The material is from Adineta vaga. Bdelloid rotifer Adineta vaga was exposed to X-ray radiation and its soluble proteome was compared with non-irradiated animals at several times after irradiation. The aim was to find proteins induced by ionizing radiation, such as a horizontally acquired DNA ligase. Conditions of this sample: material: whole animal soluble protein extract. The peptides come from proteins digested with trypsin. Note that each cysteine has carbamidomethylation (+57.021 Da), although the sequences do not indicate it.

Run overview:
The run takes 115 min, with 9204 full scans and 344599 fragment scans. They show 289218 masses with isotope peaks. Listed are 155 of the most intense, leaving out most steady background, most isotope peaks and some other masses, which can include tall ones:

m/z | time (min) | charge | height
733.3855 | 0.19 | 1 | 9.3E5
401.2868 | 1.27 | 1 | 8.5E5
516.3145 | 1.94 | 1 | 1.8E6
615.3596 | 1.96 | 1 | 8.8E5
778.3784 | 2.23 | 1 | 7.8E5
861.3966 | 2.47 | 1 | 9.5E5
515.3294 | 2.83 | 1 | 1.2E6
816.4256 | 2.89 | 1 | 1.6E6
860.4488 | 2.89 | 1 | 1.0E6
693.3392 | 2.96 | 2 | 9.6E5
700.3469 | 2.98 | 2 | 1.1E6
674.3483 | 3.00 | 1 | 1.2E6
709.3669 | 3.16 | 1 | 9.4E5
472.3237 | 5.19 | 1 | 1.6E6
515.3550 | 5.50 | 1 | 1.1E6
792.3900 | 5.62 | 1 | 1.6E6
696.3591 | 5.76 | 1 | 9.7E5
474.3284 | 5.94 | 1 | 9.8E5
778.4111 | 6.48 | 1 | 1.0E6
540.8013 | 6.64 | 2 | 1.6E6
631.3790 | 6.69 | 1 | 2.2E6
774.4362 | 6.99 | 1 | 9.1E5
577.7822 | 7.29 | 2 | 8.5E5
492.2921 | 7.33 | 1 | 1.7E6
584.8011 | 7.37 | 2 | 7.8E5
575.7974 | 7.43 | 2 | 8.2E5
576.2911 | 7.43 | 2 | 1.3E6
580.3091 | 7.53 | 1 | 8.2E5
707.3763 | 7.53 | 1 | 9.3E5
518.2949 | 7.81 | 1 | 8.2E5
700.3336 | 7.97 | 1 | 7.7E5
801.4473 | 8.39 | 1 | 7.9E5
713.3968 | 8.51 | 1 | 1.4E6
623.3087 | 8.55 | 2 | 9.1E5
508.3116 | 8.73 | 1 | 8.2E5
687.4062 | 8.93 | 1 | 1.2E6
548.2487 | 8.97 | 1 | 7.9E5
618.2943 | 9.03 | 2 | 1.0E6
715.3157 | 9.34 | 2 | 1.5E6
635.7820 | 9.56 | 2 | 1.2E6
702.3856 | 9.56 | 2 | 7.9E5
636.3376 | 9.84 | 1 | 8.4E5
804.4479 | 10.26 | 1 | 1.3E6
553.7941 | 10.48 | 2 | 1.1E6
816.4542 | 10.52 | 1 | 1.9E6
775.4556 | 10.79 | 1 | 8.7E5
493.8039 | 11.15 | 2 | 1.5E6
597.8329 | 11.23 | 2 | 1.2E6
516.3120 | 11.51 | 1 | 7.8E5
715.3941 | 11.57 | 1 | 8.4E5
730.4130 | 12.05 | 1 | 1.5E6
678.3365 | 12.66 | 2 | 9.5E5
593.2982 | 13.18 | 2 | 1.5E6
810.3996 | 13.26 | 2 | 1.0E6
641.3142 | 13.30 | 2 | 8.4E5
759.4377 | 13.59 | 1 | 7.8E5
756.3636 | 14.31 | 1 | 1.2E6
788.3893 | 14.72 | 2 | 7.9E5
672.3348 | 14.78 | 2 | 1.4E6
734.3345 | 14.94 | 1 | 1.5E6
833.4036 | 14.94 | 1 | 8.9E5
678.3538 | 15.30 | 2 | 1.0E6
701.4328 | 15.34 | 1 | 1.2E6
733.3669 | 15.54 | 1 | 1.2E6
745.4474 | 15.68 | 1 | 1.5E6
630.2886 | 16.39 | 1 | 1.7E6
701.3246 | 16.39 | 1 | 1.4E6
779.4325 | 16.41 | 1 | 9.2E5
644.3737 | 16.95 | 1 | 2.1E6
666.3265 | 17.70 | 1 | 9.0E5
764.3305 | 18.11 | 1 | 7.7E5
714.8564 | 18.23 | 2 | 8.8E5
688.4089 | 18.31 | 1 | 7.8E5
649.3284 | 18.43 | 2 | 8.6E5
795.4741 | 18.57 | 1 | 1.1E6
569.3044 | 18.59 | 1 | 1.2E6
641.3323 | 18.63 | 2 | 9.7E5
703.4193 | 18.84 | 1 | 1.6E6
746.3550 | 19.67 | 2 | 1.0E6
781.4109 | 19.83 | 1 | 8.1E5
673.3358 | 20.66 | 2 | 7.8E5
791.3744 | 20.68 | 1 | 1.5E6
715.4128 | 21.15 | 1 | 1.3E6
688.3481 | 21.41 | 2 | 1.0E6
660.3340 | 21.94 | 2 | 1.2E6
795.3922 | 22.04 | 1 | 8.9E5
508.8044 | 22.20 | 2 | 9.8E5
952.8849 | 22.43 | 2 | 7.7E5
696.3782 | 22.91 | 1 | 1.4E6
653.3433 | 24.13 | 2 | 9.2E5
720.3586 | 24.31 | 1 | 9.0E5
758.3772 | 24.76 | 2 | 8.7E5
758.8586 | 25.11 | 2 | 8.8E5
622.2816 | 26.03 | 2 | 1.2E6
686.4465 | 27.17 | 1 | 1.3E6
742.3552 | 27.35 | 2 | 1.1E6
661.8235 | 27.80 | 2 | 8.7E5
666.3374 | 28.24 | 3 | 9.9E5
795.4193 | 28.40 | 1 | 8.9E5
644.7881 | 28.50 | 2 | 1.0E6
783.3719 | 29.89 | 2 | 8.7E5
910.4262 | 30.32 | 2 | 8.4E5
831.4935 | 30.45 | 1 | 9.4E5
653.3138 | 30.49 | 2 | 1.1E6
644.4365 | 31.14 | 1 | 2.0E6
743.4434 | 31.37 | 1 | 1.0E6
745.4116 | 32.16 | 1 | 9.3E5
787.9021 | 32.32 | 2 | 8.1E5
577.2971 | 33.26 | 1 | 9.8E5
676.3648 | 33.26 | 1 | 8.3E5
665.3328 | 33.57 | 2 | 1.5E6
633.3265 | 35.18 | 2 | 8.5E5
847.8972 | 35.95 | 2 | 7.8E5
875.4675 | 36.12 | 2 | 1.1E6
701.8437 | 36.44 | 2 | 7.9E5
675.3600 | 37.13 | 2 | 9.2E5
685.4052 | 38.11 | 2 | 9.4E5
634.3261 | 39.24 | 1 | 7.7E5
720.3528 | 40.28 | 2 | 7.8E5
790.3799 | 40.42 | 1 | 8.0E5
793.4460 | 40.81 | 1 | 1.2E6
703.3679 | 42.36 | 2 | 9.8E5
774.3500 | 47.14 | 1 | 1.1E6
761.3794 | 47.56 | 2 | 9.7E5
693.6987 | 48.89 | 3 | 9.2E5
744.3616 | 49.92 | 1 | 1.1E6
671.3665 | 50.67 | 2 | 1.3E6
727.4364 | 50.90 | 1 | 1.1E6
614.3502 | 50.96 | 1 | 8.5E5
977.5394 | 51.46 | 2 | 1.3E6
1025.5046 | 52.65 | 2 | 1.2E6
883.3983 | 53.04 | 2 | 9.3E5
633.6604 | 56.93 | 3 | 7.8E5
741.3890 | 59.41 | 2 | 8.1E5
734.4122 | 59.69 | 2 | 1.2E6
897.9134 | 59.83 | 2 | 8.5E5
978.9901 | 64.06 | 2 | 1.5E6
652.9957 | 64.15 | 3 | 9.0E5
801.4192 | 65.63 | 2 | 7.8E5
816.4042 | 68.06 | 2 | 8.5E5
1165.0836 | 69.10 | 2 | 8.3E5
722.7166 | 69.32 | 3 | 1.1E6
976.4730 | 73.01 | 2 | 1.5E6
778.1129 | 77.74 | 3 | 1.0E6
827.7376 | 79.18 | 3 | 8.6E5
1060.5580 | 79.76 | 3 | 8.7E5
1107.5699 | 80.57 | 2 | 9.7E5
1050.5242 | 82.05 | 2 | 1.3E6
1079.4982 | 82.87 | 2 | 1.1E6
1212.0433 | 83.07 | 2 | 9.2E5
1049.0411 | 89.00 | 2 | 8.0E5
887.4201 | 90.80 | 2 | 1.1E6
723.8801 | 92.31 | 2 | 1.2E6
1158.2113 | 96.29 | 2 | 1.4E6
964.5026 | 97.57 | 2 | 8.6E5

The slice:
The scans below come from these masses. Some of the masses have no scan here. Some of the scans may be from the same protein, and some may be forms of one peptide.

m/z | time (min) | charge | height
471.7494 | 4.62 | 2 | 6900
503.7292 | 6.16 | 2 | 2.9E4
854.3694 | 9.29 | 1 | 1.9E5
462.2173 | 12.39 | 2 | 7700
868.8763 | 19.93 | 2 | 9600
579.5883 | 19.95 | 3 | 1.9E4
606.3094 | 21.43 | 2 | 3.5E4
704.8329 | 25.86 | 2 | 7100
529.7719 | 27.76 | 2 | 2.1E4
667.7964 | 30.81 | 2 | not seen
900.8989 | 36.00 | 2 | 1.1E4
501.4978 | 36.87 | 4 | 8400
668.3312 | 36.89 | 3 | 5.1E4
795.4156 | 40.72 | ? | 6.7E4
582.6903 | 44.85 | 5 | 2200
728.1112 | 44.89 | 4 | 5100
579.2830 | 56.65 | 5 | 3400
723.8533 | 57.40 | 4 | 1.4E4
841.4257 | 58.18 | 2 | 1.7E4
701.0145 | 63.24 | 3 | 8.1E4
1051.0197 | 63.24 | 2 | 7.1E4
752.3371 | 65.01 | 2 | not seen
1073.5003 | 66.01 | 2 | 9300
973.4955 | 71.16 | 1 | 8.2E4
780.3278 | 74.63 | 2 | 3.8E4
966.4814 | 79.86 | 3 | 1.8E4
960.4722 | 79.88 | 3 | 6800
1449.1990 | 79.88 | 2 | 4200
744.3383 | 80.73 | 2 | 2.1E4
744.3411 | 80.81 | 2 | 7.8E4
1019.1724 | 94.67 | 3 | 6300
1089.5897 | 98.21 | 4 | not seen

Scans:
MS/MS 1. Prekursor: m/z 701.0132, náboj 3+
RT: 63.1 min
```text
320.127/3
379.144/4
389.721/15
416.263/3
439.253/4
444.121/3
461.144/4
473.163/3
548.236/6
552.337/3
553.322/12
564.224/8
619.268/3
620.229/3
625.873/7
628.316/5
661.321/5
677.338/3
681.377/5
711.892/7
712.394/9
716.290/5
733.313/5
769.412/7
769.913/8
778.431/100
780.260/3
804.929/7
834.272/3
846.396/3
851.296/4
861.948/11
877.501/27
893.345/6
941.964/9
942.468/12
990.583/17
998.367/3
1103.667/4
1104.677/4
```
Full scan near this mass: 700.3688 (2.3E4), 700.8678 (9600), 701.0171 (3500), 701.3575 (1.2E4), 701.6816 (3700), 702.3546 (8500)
Marked peaks: 416.263 y4+; 553.322 y5+; 681.377 y6+; 778.431 y7+; 389.721 y7++; 877.501 y8+; 439.253 y8++; 990.583 y9+; 1103.667 y10+; 552.337 y10++; 625.873 y11++; 711.892 y13++; 769.412 y14++; 804.929 y15++; 861.948 y16++; 941.964 y17++; 628.316 y17+++; 677.338 y18+++; 379.144 b3+; 564.224 b5+; 851.296 b8+; 998.367 b9+; 834.272 b8-NH3+; 320.127 int. GDF; 461.144 int. CNAD; 712.394 y13++ isotope; 769.913 y14++ isotope; 942.468 y17++ isotope; 1104.677 y10+ isotope
Hits: {"AFCNADGDFLIVPQHGALR": 0.99}

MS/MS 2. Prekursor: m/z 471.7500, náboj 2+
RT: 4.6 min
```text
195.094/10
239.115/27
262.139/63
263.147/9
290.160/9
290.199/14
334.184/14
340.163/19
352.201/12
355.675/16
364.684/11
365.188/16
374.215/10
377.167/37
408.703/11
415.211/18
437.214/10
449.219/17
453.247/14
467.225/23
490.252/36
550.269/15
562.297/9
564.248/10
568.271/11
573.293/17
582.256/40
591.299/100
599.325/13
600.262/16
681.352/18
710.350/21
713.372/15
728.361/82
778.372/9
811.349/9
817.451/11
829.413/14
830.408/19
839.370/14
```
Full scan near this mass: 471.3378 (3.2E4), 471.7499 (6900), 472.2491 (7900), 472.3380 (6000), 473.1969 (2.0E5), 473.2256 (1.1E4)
Marked peaks: 262.139 y2+; 377.167 y3+; 490.252 y4+; 591.299 y5+; 728.361 y6+; 364.684 y6++; 829.413 y7+; 415.211 y7++; 352.201 b3+; 453.247 b4+; 681.352 b6+; 573.293 y5-H2O+; 710.350 y6-H2O+; 355.675 y6-H2O++; 334.184 b3-H2O+; 778.372 b7-H2O+; 239.115 int. TH; 340.163 int. THT; 467.225 int. HTLD
Hits: {"LTHTLDDK": 0.99}

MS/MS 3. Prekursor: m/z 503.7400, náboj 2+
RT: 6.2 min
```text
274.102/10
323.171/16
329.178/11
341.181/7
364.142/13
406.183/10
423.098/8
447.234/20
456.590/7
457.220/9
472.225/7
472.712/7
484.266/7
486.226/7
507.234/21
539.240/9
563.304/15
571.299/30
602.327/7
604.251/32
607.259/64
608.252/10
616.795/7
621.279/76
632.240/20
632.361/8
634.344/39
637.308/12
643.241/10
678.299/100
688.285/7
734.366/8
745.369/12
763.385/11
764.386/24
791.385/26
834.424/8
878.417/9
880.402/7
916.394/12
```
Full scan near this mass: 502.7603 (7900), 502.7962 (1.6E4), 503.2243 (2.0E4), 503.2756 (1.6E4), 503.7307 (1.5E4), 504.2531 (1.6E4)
Marked peaks: 447.234 y5+; 607.259 y6+; 678.299 y7+; 791.385 y8+; 329.178 b3+
Hits: {"TNIACGASGR": 0.90}

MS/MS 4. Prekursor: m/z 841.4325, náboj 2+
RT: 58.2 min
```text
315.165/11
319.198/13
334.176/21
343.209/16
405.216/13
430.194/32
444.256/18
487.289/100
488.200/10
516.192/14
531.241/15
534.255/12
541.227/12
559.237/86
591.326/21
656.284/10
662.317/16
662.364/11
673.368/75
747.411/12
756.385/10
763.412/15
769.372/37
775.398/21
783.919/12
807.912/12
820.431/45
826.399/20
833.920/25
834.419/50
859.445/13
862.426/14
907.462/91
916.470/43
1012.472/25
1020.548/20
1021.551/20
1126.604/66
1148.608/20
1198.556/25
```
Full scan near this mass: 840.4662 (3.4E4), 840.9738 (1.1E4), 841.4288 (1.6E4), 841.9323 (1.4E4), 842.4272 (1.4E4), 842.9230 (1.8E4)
Marked peaks: 343.209 y3+; 444.256 y4+; 591.326 y5+; 662.364 y6+; 763.412 y7+; 820.431 y8+; 907.462 y9+; 1020.548 y10+; 1148.608 y11+; 756.385 y14++; 334.176 b3+; 405.216 b4+; 534.255 b5+; 662.317 b6+; 775.398 b7+; 862.426 b8+; 1021.551 y10+ isotope
Hits: {"GLYAEQLSGTAFTAPR": 0.99}

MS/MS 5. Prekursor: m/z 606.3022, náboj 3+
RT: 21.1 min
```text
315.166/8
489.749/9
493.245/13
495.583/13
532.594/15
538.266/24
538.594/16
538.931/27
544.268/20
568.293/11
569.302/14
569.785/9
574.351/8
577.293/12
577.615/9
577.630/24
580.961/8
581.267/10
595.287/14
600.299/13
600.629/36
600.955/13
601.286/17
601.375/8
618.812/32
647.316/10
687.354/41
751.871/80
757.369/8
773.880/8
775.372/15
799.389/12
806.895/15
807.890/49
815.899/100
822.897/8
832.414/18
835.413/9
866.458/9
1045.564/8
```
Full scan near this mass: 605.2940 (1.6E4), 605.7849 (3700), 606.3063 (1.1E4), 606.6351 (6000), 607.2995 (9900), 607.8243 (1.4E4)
Marked peaks: 832.414 y6+; 568.293 y8++; 618.812 y9++; 687.354 y10++; 751.871 y11++; 815.899 y12++; 544.268 y12+++; 577.293 y13+++; 315.166 b3+; 581.267 b5+; 493.245 b8++; 806.895 y12-H2O++; 600.299 precursor-H2O+++; 600.629 precursor-NH3+++; 577.630 y13+++ isotope
Hits: {"SVQEHTFRPPYYHR": 0.90}

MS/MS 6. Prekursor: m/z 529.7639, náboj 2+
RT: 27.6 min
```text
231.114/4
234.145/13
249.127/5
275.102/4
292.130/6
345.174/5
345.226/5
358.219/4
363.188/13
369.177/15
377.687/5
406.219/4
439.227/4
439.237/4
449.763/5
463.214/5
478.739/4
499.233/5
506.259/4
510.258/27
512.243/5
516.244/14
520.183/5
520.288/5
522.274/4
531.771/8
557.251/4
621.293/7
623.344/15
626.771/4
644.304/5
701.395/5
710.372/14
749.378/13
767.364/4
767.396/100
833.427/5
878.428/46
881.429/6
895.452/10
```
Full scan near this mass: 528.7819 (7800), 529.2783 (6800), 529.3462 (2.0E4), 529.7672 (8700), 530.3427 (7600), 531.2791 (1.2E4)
Marked peaks: 234.145 y2+; 363.188 y3+; 510.258 y4+; 623.344 y5+; 710.372 y6+; 767.396 y7+; 895.452 y8+; 292.130 b2+; 345.174 y3-H2O+; 749.378 y7-H2O+; 878.428 y8-NH3+; 439.227 y8-H2O++; 275.102 b2-NH3+
Hits: {"YQGSLFESK": 0.99}

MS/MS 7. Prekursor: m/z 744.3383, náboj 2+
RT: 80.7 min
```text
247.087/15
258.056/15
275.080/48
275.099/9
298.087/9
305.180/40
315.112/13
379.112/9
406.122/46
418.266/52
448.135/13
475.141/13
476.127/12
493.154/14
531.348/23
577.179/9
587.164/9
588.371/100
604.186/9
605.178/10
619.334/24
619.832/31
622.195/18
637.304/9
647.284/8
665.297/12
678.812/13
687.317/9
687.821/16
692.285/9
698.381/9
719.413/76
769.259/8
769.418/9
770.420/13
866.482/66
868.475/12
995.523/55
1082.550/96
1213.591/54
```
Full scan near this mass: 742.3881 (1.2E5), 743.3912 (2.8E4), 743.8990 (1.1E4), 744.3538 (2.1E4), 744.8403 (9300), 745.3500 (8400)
Marked peaks: 305.180 y3+; 418.266 y4+; 531.348 y5+; 588.371 y6+; 719.413 y7+; 866.482 y8+; 995.523 y9+; 1082.550 y10+; 1213.591 y11+; 687.317 y12++; 275.080 b2+; 406.122 b3+; 493.154 b4+; 622.195 b5+; 769.259 b6+; 678.812 y12-NH3++; 258.056 b2-NH3+; 475.141 b4-H2O+; 476.127 b4-NH3+; 604.186 b5-H2O+; 247.087 a2+; 379.112 int. CMS
Hits: {"NCMSEFMGLITGK": 0.99}

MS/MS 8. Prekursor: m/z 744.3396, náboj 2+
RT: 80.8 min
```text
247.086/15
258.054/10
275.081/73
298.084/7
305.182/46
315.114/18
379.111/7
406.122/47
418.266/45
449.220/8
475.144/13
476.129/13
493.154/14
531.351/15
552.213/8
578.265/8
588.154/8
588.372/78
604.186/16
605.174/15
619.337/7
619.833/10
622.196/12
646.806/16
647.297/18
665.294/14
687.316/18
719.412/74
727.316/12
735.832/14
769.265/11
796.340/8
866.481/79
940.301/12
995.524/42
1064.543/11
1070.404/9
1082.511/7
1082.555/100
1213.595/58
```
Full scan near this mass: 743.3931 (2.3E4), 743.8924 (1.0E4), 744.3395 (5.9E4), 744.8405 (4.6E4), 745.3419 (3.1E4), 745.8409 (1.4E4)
Same precursor as scan 7 and at about the same time. Shared peaks include scan 7's y5+, y6+, y7+, y8+, y9+, y10+, y11+ and y12++.
Marked peaks: 305.182 y3+; 418.266 y4+; 531.351 y5+; 588.372 y6+; 719.412 y7+; 866.481 y8+; 995.524 y9+; 1082.555 y10+; 1213.595 y11+; 687.316 y12++; 275.081 b2+; 406.122 b3+; 493.154 b4+; 622.196 b5+; 769.265 b6+; 1070.404 b9+; 1064.543 y10-H2O+; 258.054 b2-NH3+; 475.144 b4-H2O+; 476.129 b4-NH3+; 604.186 b5-H2O+; 605.174 b5-NH3+; 940.301 b8-NH3+; 247.086 a2+; 735.832 precursor-NH3++; 379.111 int. CMS; 449.220 int. FMGL
Hits: {"NCMSEFMGLITGK": 0.99}

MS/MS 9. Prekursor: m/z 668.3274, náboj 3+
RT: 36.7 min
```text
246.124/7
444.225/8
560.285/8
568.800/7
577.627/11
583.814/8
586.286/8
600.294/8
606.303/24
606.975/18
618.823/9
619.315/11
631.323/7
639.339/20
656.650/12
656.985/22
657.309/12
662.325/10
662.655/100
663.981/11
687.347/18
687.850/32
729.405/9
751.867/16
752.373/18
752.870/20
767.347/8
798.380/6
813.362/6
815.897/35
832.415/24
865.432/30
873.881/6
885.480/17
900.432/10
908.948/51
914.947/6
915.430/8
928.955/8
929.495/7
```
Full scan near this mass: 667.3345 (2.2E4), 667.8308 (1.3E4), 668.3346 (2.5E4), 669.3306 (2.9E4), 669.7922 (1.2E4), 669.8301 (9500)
Compared with scan 5, this peptide measures about 186.08 Da heavier. The peaks in common include that scan's y6+, y9++, y10++, y11++ and y12++. Moved by the same mass, divided by the ion's charge: that scan's b5+ to 767.347 (b6+ here), b8++ to 586.286 (b9++ here), y12+++ to 606.303 (y14+++ here).
Marked peaks: 832.415 y6+; 618.823 y9++; 687.347 y10++; 751.867 y11++; 815.897 y12++; 865.432 y13++; 908.948 y14++; 606.303 y14+++; 767.347 b6+; 586.286 b9++; 900.432 y14-NH3++; 246.124 a2+; 662.325 precursor-H2O+++; 662.655 precursor-NH3+++; 752.373 y11++ isotope; 752.870 y11++ 2nd isotope
Hits: {"WSVQEHTFRPPYYHR": 0.99}

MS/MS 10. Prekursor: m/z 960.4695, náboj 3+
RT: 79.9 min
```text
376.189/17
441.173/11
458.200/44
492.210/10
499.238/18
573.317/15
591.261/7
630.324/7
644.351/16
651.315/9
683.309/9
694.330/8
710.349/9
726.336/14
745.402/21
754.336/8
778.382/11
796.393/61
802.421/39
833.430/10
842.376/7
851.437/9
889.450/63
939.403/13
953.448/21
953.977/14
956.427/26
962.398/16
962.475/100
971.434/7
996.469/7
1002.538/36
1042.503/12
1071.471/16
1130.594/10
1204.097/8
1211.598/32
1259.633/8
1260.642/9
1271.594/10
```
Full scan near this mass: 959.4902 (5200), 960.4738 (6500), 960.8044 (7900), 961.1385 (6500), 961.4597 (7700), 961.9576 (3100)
Marked peaks: 573.317 y5+; 644.351 y6+; 745.402 y7+; 802.421 y8+; 889.450 y9+; 1002.538 y10+; 1130.594 y11+; 1259.633 y12+; 630.324 y12++; 962.475 y18++; 1042.503 y19++; 1211.598 y22++; 458.200 b4+; 683.309 b6+; 796.393 b7+; 956.427 b8+; 953.977 y18-NH3++; 441.173 b4-NH3+; 778.382 b7-H2O+; 939.403 b8-NH3+; 492.210 int. YAEQ; 1260.642 y12+ isotope
Hits: {"NQNTPQLCPYGLYAEQLSGTAFT(-h2o)APR": 0.35, "another sequence or form": 0.65}

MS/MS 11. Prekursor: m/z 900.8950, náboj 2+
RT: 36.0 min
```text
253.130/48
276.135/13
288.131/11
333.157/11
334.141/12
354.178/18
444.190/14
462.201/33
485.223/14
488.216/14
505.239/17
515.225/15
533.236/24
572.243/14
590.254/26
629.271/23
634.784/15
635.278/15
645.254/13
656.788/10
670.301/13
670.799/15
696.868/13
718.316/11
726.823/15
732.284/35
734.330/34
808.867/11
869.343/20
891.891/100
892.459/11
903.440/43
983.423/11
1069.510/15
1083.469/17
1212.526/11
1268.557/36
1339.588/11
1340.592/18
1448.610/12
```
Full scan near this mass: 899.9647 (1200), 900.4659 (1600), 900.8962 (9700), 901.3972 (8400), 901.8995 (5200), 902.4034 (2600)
Marked peaks: 253.130 y2+; 354.178 y3+; 485.223 y4+; 645.254 y5+; 732.284 y6+; 869.343 y7+; 1083.469 y9+; 1268.557 y12+; 634.784 y12++; 1339.588 y13+; 670.301 y13++; 734.330 y14++; 334.141 b3+; 462.201 b4+; 533.236 b5+; 590.254 b6+; 718.316 b8+; 1069.510 b11+; 444.190 b4-H2O+; 515.225 b5-H2O+; 572.243 b6-H2O+; 629.271 b7-H2O+; 505.239 a5+; 891.891 precursor-H2O++; 276.135 int. FQ; 333.157 int. GFQ; 670.799 y13++ isotope
Hits: {"EGFQAGGATLHSCMTPH": 0.99}

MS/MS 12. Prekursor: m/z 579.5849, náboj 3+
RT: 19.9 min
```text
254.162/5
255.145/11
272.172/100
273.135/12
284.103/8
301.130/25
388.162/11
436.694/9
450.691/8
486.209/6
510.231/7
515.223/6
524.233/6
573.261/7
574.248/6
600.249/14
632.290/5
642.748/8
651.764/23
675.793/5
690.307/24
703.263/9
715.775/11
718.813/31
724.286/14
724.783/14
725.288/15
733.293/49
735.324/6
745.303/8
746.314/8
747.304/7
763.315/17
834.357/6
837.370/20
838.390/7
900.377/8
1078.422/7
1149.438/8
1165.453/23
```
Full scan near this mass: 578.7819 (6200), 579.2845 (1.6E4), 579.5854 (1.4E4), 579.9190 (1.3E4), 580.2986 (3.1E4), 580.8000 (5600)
Marked peaks: 272.172 y2+; 690.307 y6+; 837.370 y7+; 718.813 y13++; 301.130 b2+; 388.162 b3+; 763.315 b7+; 900.377 b8+; 450.691 b8++; 733.293 b13++; 254.162 y2-H2O+; 255.145 y2-NH3+; 745.303 b7-H2O+; 515.223 b9-H2O++; 724.286 b13-H2O++; 724.783 b13-NH3++; 273.135 a2+; 735.324 a7+; 486.209 int. NHFS; 725.288 b13-NH3++ isotope
Hits: {"YHSGFGNHFSSEDPR": 0.99}

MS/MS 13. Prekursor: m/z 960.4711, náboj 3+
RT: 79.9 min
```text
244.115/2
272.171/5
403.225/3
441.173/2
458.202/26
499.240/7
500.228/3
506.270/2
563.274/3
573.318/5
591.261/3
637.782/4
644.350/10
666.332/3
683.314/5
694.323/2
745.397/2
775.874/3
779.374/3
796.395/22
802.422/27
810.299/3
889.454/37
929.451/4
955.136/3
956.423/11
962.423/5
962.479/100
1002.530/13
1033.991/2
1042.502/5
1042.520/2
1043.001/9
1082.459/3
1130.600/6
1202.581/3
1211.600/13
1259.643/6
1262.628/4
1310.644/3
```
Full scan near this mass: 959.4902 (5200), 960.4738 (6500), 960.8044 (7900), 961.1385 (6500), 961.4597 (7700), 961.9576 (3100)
Marked peaks: 272.171 y2+; 573.318 y5+; 644.350 y6+; 745.397 y7+; 802.422 y8+; 889.454 y9+; 1002.530 y10+; 1130.600 y11+; 1259.643 y12+; 962.479 y18++; 1042.502 y19++; 1211.600 y22++; 458.202 b4+; 683.314 b6+; 796.395 b7+; 956.423 b8+; 1033.991 y19-NH3++; 1202.581 y22-H2O++; 1310.644 y24-NH3++; 441.173 b4-NH3+; 779.374 b7-NH3+; 1043.001 y19++ isotope
Hits: {"NQNTPQLCPYGLYAEQLSGTAFT(-h2o)APR": 0.85, "another sequence or form": 0.15}

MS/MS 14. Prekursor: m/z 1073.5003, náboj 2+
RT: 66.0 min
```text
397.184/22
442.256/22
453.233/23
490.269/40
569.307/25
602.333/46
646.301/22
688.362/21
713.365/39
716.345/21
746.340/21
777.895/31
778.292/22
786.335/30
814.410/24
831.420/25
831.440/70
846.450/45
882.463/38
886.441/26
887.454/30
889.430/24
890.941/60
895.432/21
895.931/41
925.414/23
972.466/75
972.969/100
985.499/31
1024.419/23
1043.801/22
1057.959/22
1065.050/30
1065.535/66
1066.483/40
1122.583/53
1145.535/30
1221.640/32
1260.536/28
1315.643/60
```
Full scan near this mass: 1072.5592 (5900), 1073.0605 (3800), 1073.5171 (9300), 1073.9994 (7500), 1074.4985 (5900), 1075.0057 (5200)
Marked peaks: no ion series assigned
Hits: none found

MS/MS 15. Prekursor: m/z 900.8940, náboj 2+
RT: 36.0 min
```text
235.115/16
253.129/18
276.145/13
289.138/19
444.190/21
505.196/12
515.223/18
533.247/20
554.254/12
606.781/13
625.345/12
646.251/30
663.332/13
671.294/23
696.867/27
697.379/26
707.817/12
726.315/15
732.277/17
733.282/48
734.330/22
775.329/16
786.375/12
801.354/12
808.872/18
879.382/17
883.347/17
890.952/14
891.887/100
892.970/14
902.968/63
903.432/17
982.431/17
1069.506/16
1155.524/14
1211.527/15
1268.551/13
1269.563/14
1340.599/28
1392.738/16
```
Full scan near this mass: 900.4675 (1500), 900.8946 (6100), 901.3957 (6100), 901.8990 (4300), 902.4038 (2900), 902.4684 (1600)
The same precursor as scan 11 and at about the same time. Recurring here: scan 11's b11+, y2+, y6+, y12+ and y14++.
Marked peaks: 253.129 y2+; 732.277 y6+; 982.431 y8+; 1211.527 y11+; 1268.551 y12+; 734.330 y14++; 1069.506 b11+; 444.190 b4-H2O+; 515.223 b5-H2O+; 801.354 b9-H2O+; 891.887 precursor-H2O++; 1269.563 y12+ isotope
Hits: {"EGFQAGGATLHSCMTPH": 0.90}

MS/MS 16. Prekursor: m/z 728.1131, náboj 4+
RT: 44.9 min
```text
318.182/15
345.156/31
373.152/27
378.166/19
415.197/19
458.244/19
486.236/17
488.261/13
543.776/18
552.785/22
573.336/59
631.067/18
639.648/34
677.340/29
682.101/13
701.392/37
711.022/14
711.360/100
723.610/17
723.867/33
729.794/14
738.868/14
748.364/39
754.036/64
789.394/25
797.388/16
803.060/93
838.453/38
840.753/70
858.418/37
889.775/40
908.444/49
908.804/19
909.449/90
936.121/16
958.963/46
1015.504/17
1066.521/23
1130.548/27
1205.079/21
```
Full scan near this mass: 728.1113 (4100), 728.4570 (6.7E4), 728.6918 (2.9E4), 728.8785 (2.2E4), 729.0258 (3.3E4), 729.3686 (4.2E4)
Marked peaks: 573.336 y5+; 701.392 y6+; 838.453 y7+; 488.261 y8++; 552.785 y9++; 738.868 y12++; 789.394 y13++; 908.444 y15++; 958.963 y16++; 639.648 y16+++; 1015.504 y17++; 677.340 y17+++; 711.022 y18+++; 1130.548 y19++; 754.036 y19+++; 803.060 y20+++; 840.753 y21+++; 889.775 y22+++; 543.776 y9-H2O++; 373.152 b4-NH3+; 486.236 b5-NH3+; 723.610 precursor-H2O++++; 318.182 int. GFL; 378.166 int. FET; 723.867 precursor-H2O++++ isotope
Hits: {"ANGFLFETITTHTEKDEHHQTSPIR": 0.99}

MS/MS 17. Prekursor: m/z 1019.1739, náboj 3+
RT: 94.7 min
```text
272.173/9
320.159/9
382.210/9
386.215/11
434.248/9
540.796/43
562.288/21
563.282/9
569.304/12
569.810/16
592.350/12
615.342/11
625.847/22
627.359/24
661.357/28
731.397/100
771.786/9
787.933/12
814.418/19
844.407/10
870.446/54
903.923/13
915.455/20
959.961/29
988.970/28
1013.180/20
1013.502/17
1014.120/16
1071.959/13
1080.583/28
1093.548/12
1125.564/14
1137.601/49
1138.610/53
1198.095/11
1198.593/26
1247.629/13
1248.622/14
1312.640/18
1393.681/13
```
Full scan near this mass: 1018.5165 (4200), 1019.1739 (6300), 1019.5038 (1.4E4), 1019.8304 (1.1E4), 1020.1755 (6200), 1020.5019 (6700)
Marked peaks: 272.173 y2+; 386.215 y3+; 627.359 y6+; 731.397 y15++; 787.933 y16++; 1198.095 y22++; 1247.629 y23++; 320.159 b3+; 562.288 b5+; 661.357 b6+; 903.923 b15++; 988.970 b17++; 1013.180 precursor-H2O+++; 1013.502 precursor-NH3+++; 1198.593 y22++ isotope
Hits: {"GYVLEVFDNHFCLPS(fo)LGPIGANGLANPR": 0.35, "another sequence or form": 0.65}

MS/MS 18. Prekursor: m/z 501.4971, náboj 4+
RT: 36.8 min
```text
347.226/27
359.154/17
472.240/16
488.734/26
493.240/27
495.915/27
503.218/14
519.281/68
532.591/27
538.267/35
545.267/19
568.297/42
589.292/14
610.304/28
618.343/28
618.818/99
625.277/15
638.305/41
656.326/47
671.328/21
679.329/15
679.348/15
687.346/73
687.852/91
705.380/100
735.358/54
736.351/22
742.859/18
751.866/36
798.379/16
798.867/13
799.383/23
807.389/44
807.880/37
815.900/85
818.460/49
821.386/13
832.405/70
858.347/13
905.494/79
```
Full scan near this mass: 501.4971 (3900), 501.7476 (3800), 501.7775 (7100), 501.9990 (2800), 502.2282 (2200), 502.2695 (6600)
The same neutral mass as scan 9, at another charge and at about the same time. The peaks in common include scan 9's y6+, y9++, y10++, y11++ and y12++.
Marked peaks: 638.305 y4+; 735.358 y5+; 832.405 y6+; 568.297 y8++; 618.818 y9++; 687.346 y10++; 751.866 y11++; 815.900 y12++; 610.304 y9-NH3++; 742.859 y11-H2O++; 807.389 y12-NH3++; 687.852 y10++ isotope
Hits: {"WSVQEHTFRPPYYHR": 0.99}

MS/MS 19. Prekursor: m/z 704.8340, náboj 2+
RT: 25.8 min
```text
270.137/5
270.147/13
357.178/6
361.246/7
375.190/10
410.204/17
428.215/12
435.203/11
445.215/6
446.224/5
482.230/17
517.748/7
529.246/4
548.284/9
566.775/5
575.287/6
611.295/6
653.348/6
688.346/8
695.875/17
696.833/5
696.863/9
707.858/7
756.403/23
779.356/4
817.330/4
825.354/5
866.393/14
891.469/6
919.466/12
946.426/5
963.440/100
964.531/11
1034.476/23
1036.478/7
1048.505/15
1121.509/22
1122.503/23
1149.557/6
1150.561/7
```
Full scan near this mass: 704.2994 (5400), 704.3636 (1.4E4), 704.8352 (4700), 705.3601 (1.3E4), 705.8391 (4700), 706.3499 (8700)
Marked peaks: 435.203 y3+; 548.284 y4+; 779.356 y6+; 866.393 y7+; 963.440 y8+; 482.230 y8++; 1034.476 y9+; 517.748 y9++; 1121.509 y10+; 375.190 b4+; 446.224 b5+; 946.426 y8-NH3+; 270.147 b3-H2O+; 357.178 b4-H2O+; 428.215 b5-H2O+; 529.246 int. PSCAL; 1122.503 y10+ isotope
Hits: {"STVSAPSCALCQK": 0.99}

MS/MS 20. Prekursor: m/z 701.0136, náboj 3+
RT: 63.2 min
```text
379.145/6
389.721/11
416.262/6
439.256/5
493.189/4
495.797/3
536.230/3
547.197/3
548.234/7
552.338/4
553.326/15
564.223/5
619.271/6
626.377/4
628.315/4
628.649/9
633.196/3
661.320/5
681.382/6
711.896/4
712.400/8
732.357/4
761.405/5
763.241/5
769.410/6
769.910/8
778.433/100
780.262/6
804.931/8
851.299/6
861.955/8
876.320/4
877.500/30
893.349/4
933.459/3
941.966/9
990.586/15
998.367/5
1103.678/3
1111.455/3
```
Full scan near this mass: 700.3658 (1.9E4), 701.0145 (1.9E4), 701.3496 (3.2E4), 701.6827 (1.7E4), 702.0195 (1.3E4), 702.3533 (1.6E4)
The same precursor as scan 1 and at about the same time. Shared peaks include scan 1's y10+, y10++, y13++, y14++, y15++, y16++, y17++ and y17+++.
Marked peaks: 416.262 y4+; 553.326 y5+; 681.382 y6+; 778.433 y7+; 389.721 y7++; 877.500 y8+; 439.256 y8++; 990.586 y9+; 495.797 y9++; 1103.678 y10+; 552.338 y10++; 711.896 y13++; 769.410 y14++; 804.931 y15++; 861.955 y16++; 941.966 y17++; 628.315 y17+++; 379.145 b3+; 493.189 b4+; 564.223 b5+; 851.299 b8+; 998.367 b9+; 1111.455 b10+; 761.405 y7-NH3+; 933.459 y17-NH3++; 547.197 b5-NH3+; 536.230 a5+; 628.649 y17+++ isotope; 769.910 y14++ isotope
Hits: {"AFCNADGDFLIVPQHGALR": 0.99}

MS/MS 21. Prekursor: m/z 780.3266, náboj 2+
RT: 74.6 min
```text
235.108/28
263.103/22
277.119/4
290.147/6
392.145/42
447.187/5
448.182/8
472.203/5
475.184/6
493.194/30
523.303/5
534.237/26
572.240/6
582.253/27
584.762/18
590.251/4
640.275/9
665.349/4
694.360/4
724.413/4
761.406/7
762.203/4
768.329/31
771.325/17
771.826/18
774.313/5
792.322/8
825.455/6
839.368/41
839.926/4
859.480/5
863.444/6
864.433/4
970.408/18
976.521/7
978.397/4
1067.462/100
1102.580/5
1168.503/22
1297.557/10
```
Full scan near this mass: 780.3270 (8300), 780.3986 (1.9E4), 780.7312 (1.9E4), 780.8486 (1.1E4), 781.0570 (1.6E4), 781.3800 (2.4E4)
Marked peaks: 290.147 y2+; 582.253 y4+; 768.329 y5+; 839.368 y6+; 970.408 y7+; 1067.462 y8+; 534.237 y8++; 1168.503 y9+; 584.762 y9++; 1297.557 y10+; 263.103 b2+; 392.145 b3+; 493.194 b4+; 590.251 b5+; 792.322 b7+; 978.397 b8+; 640.275 y10-H2O++; 475.184 b4-H2O+; 572.240 b5-H2O+; 774.313 b7-H2O+; 235.108 a2+; 771.325 precursor-H2O++; 771.826 precursor-NH3++; 277.119 int. FE
Hits: {"DFETPMAWYEDR": 0.99}

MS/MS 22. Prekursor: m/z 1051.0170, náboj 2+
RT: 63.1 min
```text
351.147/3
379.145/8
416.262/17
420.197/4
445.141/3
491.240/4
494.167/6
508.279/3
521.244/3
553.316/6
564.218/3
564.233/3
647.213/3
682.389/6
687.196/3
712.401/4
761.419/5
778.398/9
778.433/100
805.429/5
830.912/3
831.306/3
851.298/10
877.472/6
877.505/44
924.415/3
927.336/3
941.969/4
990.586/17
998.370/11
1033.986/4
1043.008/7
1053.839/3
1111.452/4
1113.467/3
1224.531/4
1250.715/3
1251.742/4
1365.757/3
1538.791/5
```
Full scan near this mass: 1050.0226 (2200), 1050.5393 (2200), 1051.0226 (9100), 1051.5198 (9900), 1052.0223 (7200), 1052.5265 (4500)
Same neutral mass as scan 20, in a different charge state and at about the same time. Shared peaks include scan 20's b9+, b10+, y4+, y5+, y7+, y8+, y9+ and y17++.
Marked peaks: 416.262 y4+; 553.316 y5+; 778.433 y7+; 877.505 y8+; 990.586 y9+; 1250.715 y11+; 1365.757 y12+; 941.969 y17++; 379.145 b3+; 564.218 b5+; 851.298 b8+; 998.370 b9+; 1111.452 b10+; 1224.531 b11+; 761.419 y7-NH3+; 351.147 a3+; 420.197 int. PQHG; 491.240 int. PQHGA
Hits: {"AFCNADGDFLIVPQHGALR": 0.99}

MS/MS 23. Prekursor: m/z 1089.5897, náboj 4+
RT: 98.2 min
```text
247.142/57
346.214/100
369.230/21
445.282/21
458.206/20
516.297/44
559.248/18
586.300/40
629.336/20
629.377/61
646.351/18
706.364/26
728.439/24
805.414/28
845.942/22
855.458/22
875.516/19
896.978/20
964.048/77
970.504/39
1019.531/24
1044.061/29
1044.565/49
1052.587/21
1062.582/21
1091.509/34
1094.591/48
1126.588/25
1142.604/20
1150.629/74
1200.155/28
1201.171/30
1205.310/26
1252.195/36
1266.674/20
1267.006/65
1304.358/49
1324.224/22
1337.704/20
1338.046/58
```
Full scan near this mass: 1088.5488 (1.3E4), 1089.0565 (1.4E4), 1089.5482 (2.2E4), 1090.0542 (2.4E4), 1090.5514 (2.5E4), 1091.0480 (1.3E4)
Marked peaks: 369.230 y3+; 516.297 y4+; 629.377 y5+; 728.439 y6+; 875.516 y7+; 1150.629 y21++; 1200.155 y22++; 1324.224 y24++; 1304.358 y36+++; 247.142 b2+; 346.214 b3+; 445.282 b4+; 646.351 b6+; 706.364 b13++; 1044.565 y9-NH3+; 629.336 b6-NH3+; 845.942 b16-H2O++; 970.504 b18-NH3++; 1019.531 b19-H2O++; 1126.588 b21-H2O++; 458.206 int. CPSL
Hits: {"FVVVNSVSVDHLDPSIFTVLTCPSLKPGTAIADFVIFPPR": 0.90}

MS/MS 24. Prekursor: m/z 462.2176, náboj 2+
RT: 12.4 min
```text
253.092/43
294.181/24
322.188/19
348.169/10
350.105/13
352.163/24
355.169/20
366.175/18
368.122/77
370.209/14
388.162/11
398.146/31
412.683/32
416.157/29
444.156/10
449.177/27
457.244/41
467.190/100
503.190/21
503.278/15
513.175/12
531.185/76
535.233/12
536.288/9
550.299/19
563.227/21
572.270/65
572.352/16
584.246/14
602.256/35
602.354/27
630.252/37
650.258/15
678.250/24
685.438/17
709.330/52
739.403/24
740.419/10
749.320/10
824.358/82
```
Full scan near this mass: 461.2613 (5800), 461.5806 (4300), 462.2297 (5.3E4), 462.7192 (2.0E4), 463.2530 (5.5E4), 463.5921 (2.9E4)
Marked peaks: 294.181 y2+; 457.244 y3+; 572.270 y4+; 709.330 y5+; 355.169 y5++; 824.358 y6+; 412.683 y6++; 352.163 b3+; 467.190 b4+; 630.252 b5+; 449.177 b4-H2O+; 602.256 a5+; 253.092 int. DH; 368.122 int. DHD; 416.157 int. HDY; 531.185 int. DHDY; 563.227 int. HDYF
Hits: {"VDHDYFK": 0.98}

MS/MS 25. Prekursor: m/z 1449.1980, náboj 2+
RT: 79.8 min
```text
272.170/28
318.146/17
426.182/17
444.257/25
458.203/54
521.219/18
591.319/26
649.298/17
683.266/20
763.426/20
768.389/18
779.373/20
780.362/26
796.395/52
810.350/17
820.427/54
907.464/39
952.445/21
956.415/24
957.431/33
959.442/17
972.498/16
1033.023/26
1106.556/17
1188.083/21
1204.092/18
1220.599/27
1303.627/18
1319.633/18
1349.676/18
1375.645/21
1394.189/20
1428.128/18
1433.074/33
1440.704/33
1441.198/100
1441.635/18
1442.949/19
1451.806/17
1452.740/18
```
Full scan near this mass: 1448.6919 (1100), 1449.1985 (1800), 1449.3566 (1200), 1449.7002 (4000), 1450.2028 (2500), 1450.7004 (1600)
Compared with scan 13, this peptide measures about 17.99 Da heavier. The peaks in common include that scan's b4+, b7+, b8+ and y2+. Shifted by that mass, divided by the ion's charge: scan 13's y5+ to 591.319, y8+ to 820.427, y9+ to 907.464, y22++ to 1220.599.
Marked peaks: 272.170 y2+; 444.257 y4+; 591.319 y5+; 820.427 y8+; 907.464 y9+; 1220.599 y22++; 458.203 b4+; 796.395 b7+; 956.415 b8+; 1319.633 y24-NH3++; 779.373 b7-NH3+; 1440.704 precursor-NH3++; 318.146 int. PYG; 1441.198 precursor-NH3++ isotope
Hits: {"NQNTPQLCPYGLYAEQLSGTAFTAPR": 0.90}

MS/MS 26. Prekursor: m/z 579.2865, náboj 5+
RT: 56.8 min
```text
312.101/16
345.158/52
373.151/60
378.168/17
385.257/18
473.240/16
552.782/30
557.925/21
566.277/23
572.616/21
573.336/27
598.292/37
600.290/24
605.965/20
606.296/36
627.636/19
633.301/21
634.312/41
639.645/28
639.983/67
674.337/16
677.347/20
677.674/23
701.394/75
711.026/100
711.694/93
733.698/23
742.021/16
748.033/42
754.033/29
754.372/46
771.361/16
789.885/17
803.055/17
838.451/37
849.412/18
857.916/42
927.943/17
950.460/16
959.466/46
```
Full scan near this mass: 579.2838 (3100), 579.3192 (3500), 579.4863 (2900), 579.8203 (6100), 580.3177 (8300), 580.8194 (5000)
Against scan 16, the neutral mass is about 17.03 Da lighter. The peaks in common include that scan's y6+, y7+, y9++, y16+++, y17+++, y18+++, y19+++ and y20+++.
Marked peaks: 385.257 y3+; 573.336 y5+; 701.394 y6+; 838.451 y7+; 552.782 y9++; 674.337 y11++; 857.916 y14++; 605.965 y15+++; 639.645 y16+++; 677.347 y17+++; 711.026 y18+++; 754.033 y19+++; 803.055 y20+++; 373.151 b4+; 633.301 b6+; 849.412 y14-NH3++; 345.158 a4+; 378.168 int. FET; 606.296 y15+++ isotope; 754.372 y19+++ isotope
Hits: {"AN(-nh3)GFLFETITTHTEKDEHHQTSPIR": 0.70, "another sequence or form": 0.30}

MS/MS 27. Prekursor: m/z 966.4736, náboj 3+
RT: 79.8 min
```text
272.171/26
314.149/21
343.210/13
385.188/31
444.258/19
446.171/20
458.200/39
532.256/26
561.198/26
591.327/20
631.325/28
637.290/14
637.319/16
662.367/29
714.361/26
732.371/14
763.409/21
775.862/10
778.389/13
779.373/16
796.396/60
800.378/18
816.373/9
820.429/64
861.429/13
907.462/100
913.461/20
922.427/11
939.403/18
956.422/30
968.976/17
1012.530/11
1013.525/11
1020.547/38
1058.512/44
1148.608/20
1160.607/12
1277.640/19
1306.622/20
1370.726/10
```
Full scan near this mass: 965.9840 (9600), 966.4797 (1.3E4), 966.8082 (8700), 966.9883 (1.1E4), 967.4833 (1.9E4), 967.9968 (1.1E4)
The same neutral mass as scan 25, in a different charge state and at about the same time. Recurring here: scan 25's b4+, b7+, b8+, y2+, y4+, y5+, y8+ and y9+.
Marked peaks: 272.171 y2+; 343.210 y3+; 444.258 y4+; 591.327 y5+; 662.367 y6+; 763.409 y7+; 820.429 y8+; 907.462 y9+; 1020.547 y10+; 1148.608 y11+; 1277.640 y12+; 458.200 b4+; 796.396 b7+; 956.422 b8+; 778.389 b7-H2O+; 779.373 b7-NH3+; 939.403 b8-NH3+
Hits: {"NQNTPQLCPYGLYAEQLSGTAFTAPR": 0.99}

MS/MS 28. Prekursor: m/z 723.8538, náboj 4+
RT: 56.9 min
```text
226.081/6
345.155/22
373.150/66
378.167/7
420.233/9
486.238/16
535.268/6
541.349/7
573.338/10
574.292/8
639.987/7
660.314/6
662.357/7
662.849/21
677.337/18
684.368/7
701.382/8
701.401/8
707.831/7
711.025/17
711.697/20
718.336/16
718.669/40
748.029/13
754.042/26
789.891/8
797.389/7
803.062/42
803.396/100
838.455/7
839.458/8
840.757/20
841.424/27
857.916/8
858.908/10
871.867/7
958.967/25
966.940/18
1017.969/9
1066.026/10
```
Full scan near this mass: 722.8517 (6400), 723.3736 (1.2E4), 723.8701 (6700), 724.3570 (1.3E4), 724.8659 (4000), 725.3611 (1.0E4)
Marked peaks: 573.338 y5+; 701.401 y6+; 838.455 y7+; 857.916 y14++; 958.967 y16++; 677.337 y17+++; 1066.026 y18++; 711.025 y18+++; 754.042 y19+++; 803.062 y20+++; 840.757 y21+++; 226.081 b3+; 373.150 b4+; 486.238 b5+; 684.368 y6-NH3+; 345.155 a4+; 378.167 int. FET; 803.396 y20+++ isotope
Hits: {"AN(-nh3)GFLFETITTHTEKDEHHQTSPIR": 0.40, "another sequence or form": 0.60}

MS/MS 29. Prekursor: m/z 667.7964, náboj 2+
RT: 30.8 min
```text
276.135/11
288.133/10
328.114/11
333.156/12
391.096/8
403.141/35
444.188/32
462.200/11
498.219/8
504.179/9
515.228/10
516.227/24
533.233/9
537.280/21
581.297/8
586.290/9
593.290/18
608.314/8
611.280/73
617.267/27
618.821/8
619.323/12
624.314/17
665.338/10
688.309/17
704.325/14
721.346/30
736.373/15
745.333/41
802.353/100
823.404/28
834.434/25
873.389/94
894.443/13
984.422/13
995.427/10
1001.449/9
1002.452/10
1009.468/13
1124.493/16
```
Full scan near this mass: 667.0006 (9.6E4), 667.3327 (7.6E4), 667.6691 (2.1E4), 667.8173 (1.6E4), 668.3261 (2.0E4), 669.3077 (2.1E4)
Compared with scan 15, this peptide measures about 466.20 Da lighter. Moved by the same mass: scan 15's y8+ to 516.227 (y4+ here), y11+ to 745.333 (y7+ here), y12+ to 802.353 (y8+ here).
Marked peaks: 403.141 y3+; 516.227 y4+; 617.267 y5+; 688.309 y6+; 745.333 y7+; 802.353 y8+; 873.389 y9+; 1001.449 y10+; 462.200 b4+; 533.233 b5+; 498.219 y4-H2O+; 984.422 y10-NH3+; 444.188 b4-H2O+; 515.228 b5-H2O+; 276.135 int. FQ; 333.156 int. GFQ; 1002.452 y10+ isotope
Hits: {"EGFQAGGATLHSC": 0.99}

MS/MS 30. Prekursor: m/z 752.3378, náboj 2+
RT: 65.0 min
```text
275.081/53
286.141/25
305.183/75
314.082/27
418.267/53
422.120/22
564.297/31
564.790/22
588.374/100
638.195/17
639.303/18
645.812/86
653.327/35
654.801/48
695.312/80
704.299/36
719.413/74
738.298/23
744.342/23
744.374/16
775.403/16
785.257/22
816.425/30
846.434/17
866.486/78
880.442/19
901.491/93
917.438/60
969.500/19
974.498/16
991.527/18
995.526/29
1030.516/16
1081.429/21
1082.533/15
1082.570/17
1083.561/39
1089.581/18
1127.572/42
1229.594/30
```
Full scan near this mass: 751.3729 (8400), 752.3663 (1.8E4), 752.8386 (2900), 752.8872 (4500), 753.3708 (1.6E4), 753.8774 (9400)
Compared with scan 8, this peptide measures about 16.00 Da heavier. The peaks in common include scan 8's b2+, y3+, y4+, y6+, y7+, y8+, y9+ and y10+. Moved by the same mass, divided by the ion's charge: that scan's b3+ to 422.120, b5+ to 638.195, b6+ to 785.257, y11+ to 1229.594, y12++ to 695.312.
Marked peaks: 305.183 y3+; 418.267 y4+; 588.374 y6+; 719.413 y7+; 866.486 y8+; 995.526 y9+; 1082.570 y10+; 1229.594 y11+; 695.312 y12++; 275.081 b2+; 422.120 b3+; 638.195 b5+; 785.257 b6+
Hits: {"NCM(ox)SEFMGLITGK": 0.99}

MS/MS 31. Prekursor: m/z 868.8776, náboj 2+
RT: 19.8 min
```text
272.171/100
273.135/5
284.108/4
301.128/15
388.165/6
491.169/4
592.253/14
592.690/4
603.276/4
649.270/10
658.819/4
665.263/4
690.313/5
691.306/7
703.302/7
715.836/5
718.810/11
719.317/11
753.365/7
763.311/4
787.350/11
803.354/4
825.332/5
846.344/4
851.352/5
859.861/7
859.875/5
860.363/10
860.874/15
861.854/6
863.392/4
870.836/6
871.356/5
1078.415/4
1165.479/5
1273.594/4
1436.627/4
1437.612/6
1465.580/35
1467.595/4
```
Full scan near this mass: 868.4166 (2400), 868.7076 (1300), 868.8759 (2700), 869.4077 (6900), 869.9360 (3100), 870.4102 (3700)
Same neutral mass as scan 12, at another charge and at about the same time. The peaks in common include that scan's b2+, b3+, b7+, y2+, y6+ and y13++.
Marked peaks: 272.171 y2+; 603.276 y5+; 690.313 y6+; 1436.627 y13+; 718.810 y13++; 787.350 y14++; 301.128 b2+; 388.165 b3+; 592.253 b5+; 649.270 b6+; 763.311 b7+; 1465.580 b13+; 273.135 a2+; 859.875 precursor-H2O++; 860.363 precursor-NH3++; 719.317 y13++ isotope
Hits: {"YHSGFGNHFSSEDPR": 0.99}

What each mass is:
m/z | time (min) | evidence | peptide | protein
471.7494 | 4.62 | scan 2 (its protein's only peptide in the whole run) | LTHTLDDK | Thioredoxin domain-containing protein (A0A815E080) (rests on one peptide)
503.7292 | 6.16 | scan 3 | TNIACGASGR | FAD dependent oxidoreductase domain-containing protein (A0A813WF65)
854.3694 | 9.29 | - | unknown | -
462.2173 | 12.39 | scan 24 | VDHDYFK | Homogentisate 1,2-dioxygenase (A0A813T2K2)
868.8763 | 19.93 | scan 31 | YHSGFGNHFSSEDPR | Homogentisate 1,2-dioxygenase (A0A813T2K2)
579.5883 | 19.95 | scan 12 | YHSGFGNHFSSEDPR | Homogentisate 1,2-dioxygenase (A0A813T2K2)
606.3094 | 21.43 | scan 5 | SVQEHTFRPPYYHR | Homogentisate 1,2-dioxygenase (A0A813T2K2)
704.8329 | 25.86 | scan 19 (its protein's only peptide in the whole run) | STVSAPSCALCQK | Cysteine-rich protein 1 (A0A814WDG7) (rests on one peptide)
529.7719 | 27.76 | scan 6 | YQGSLFESK | Homogentisate 1,2-dioxygenase (A0A813T2K2)
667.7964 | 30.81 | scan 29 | EGFQAGGATLHSC | a variant or close relative of Homogentisate 1,2-dioxygenase (A0A813T2K2)
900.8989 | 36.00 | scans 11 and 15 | EGFQAGGATLHSCMTPH | a variant or close relative of Homogentisate 1,2-dioxygenase (A0A813T2K2)
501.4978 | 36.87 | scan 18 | WSVQEHTFRPPYYHR | Homogentisate 1,2-dioxygenase (A0A813T2K2)
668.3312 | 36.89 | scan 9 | WSVQEHTFRPPYYHR | Homogentisate 1,2-dioxygenase (A0A813T2K2)
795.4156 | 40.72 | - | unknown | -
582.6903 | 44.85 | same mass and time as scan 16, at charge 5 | ANGFLFETITTHTEKDEHHQTSPIR | FAD dependent oxidoreductase domain-containing protein (A0A813WF65)
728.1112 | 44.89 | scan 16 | ANGFLFETITTHTEKDEHHQTSPIR | FAD dependent oxidoreductase domain-containing protein (A0A813WF65)
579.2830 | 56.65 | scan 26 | AN(-nh3)GFLFETITTHTEKDEHHQTSPIR (uncertain) | FAD dependent oxidoreductase domain-containing protein (A0A813WF65), if the peptide is right
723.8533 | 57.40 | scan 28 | AN(-nh3)GFLFETITTHTEKDEHHQTSPIR (only a guess) | FAD dependent oxidoreductase domain-containing protein (A0A813WF65), if the peptide is right
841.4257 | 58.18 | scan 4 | GLYAEQLSGTAFTAPR | Homogentisate 1,2-dioxygenase (A0A813T2K2)
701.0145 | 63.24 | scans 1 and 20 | AFCNADGDFLIVPQHGALR | a variant or close relative of Homogentisate 1,2-dioxygenase (A0A813T2K2)
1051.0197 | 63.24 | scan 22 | AFCNADGDFLIVPQHGALR | a variant or close relative of Homogentisate 1,2-dioxygenase (A0A813T2K2)
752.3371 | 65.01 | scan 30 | NCM(ox)SEFMGLITGK | Homogentisate 1,2-dioxygenase (A0A813T2K2)
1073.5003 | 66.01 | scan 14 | unknown | -
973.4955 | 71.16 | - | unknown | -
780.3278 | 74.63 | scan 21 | DFETPMAWYEDR | Homogentisate 1,2-dioxygenase (A0A813T2K2)
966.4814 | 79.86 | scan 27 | NQNTPQLCPYGLYAEQLSGTAFTAPR | Homogentisate 1,2-dioxygenase (A0A813T2K2)
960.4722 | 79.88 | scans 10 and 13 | NQNTPQLCPYGLYAEQLSGTAFT(-h2o)APR | Homogentisate 1,2-dioxygenase (A0A813T2K2)
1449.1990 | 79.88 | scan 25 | NQNTPQLCPYGLYAEQLSGTAFTAPR | Homogentisate 1,2-dioxygenase (A0A813T2K2)
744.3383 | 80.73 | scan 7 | NCMSEFMGLITGK | Homogentisate 1,2-dioxygenase (A0A813T2K2)
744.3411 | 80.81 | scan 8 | NCMSEFMGLITGK | Homogentisate 1,2-dioxygenase (A0A813T2K2)
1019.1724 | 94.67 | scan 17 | GYVLEVFDNHFCLPS(fo)LGPIGANGLANPR (only a guess) | Homogentisate 1,2-dioxygenase (A0A813T2K2), if the peptide is right
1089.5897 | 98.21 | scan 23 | FVVVNSVSVDHLDPSIFTVLTCPSLKPGTAIADFVIFPPR | Homogentisate 1,2-dioxygenase (A0A813T2K2)

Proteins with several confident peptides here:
- Scans 1, 4, 5, 6, 7, 8, 9, 11, 12, 13, 15, 18, 20, 21, 22, 23, 24, 25, 27, 29, 30 and 31: 13 peptides of Homogentisate 1,2-dioxygenase (EDS130_LOCUS5197, A0A813T2K2, Adineta ricciae) or of its close relatives. Scans 10 and 17 may belong here too.
- Scans 3 and 16: 2 peptides of FAD dependent oxidoreductase domain-containing protein (IZO911_LOCUS9678, A0A813WF65, Adineta steineri). These scans cover residues 37-46 and 162-186 of its 403 residues. Scans 26 and 28 may belong here too.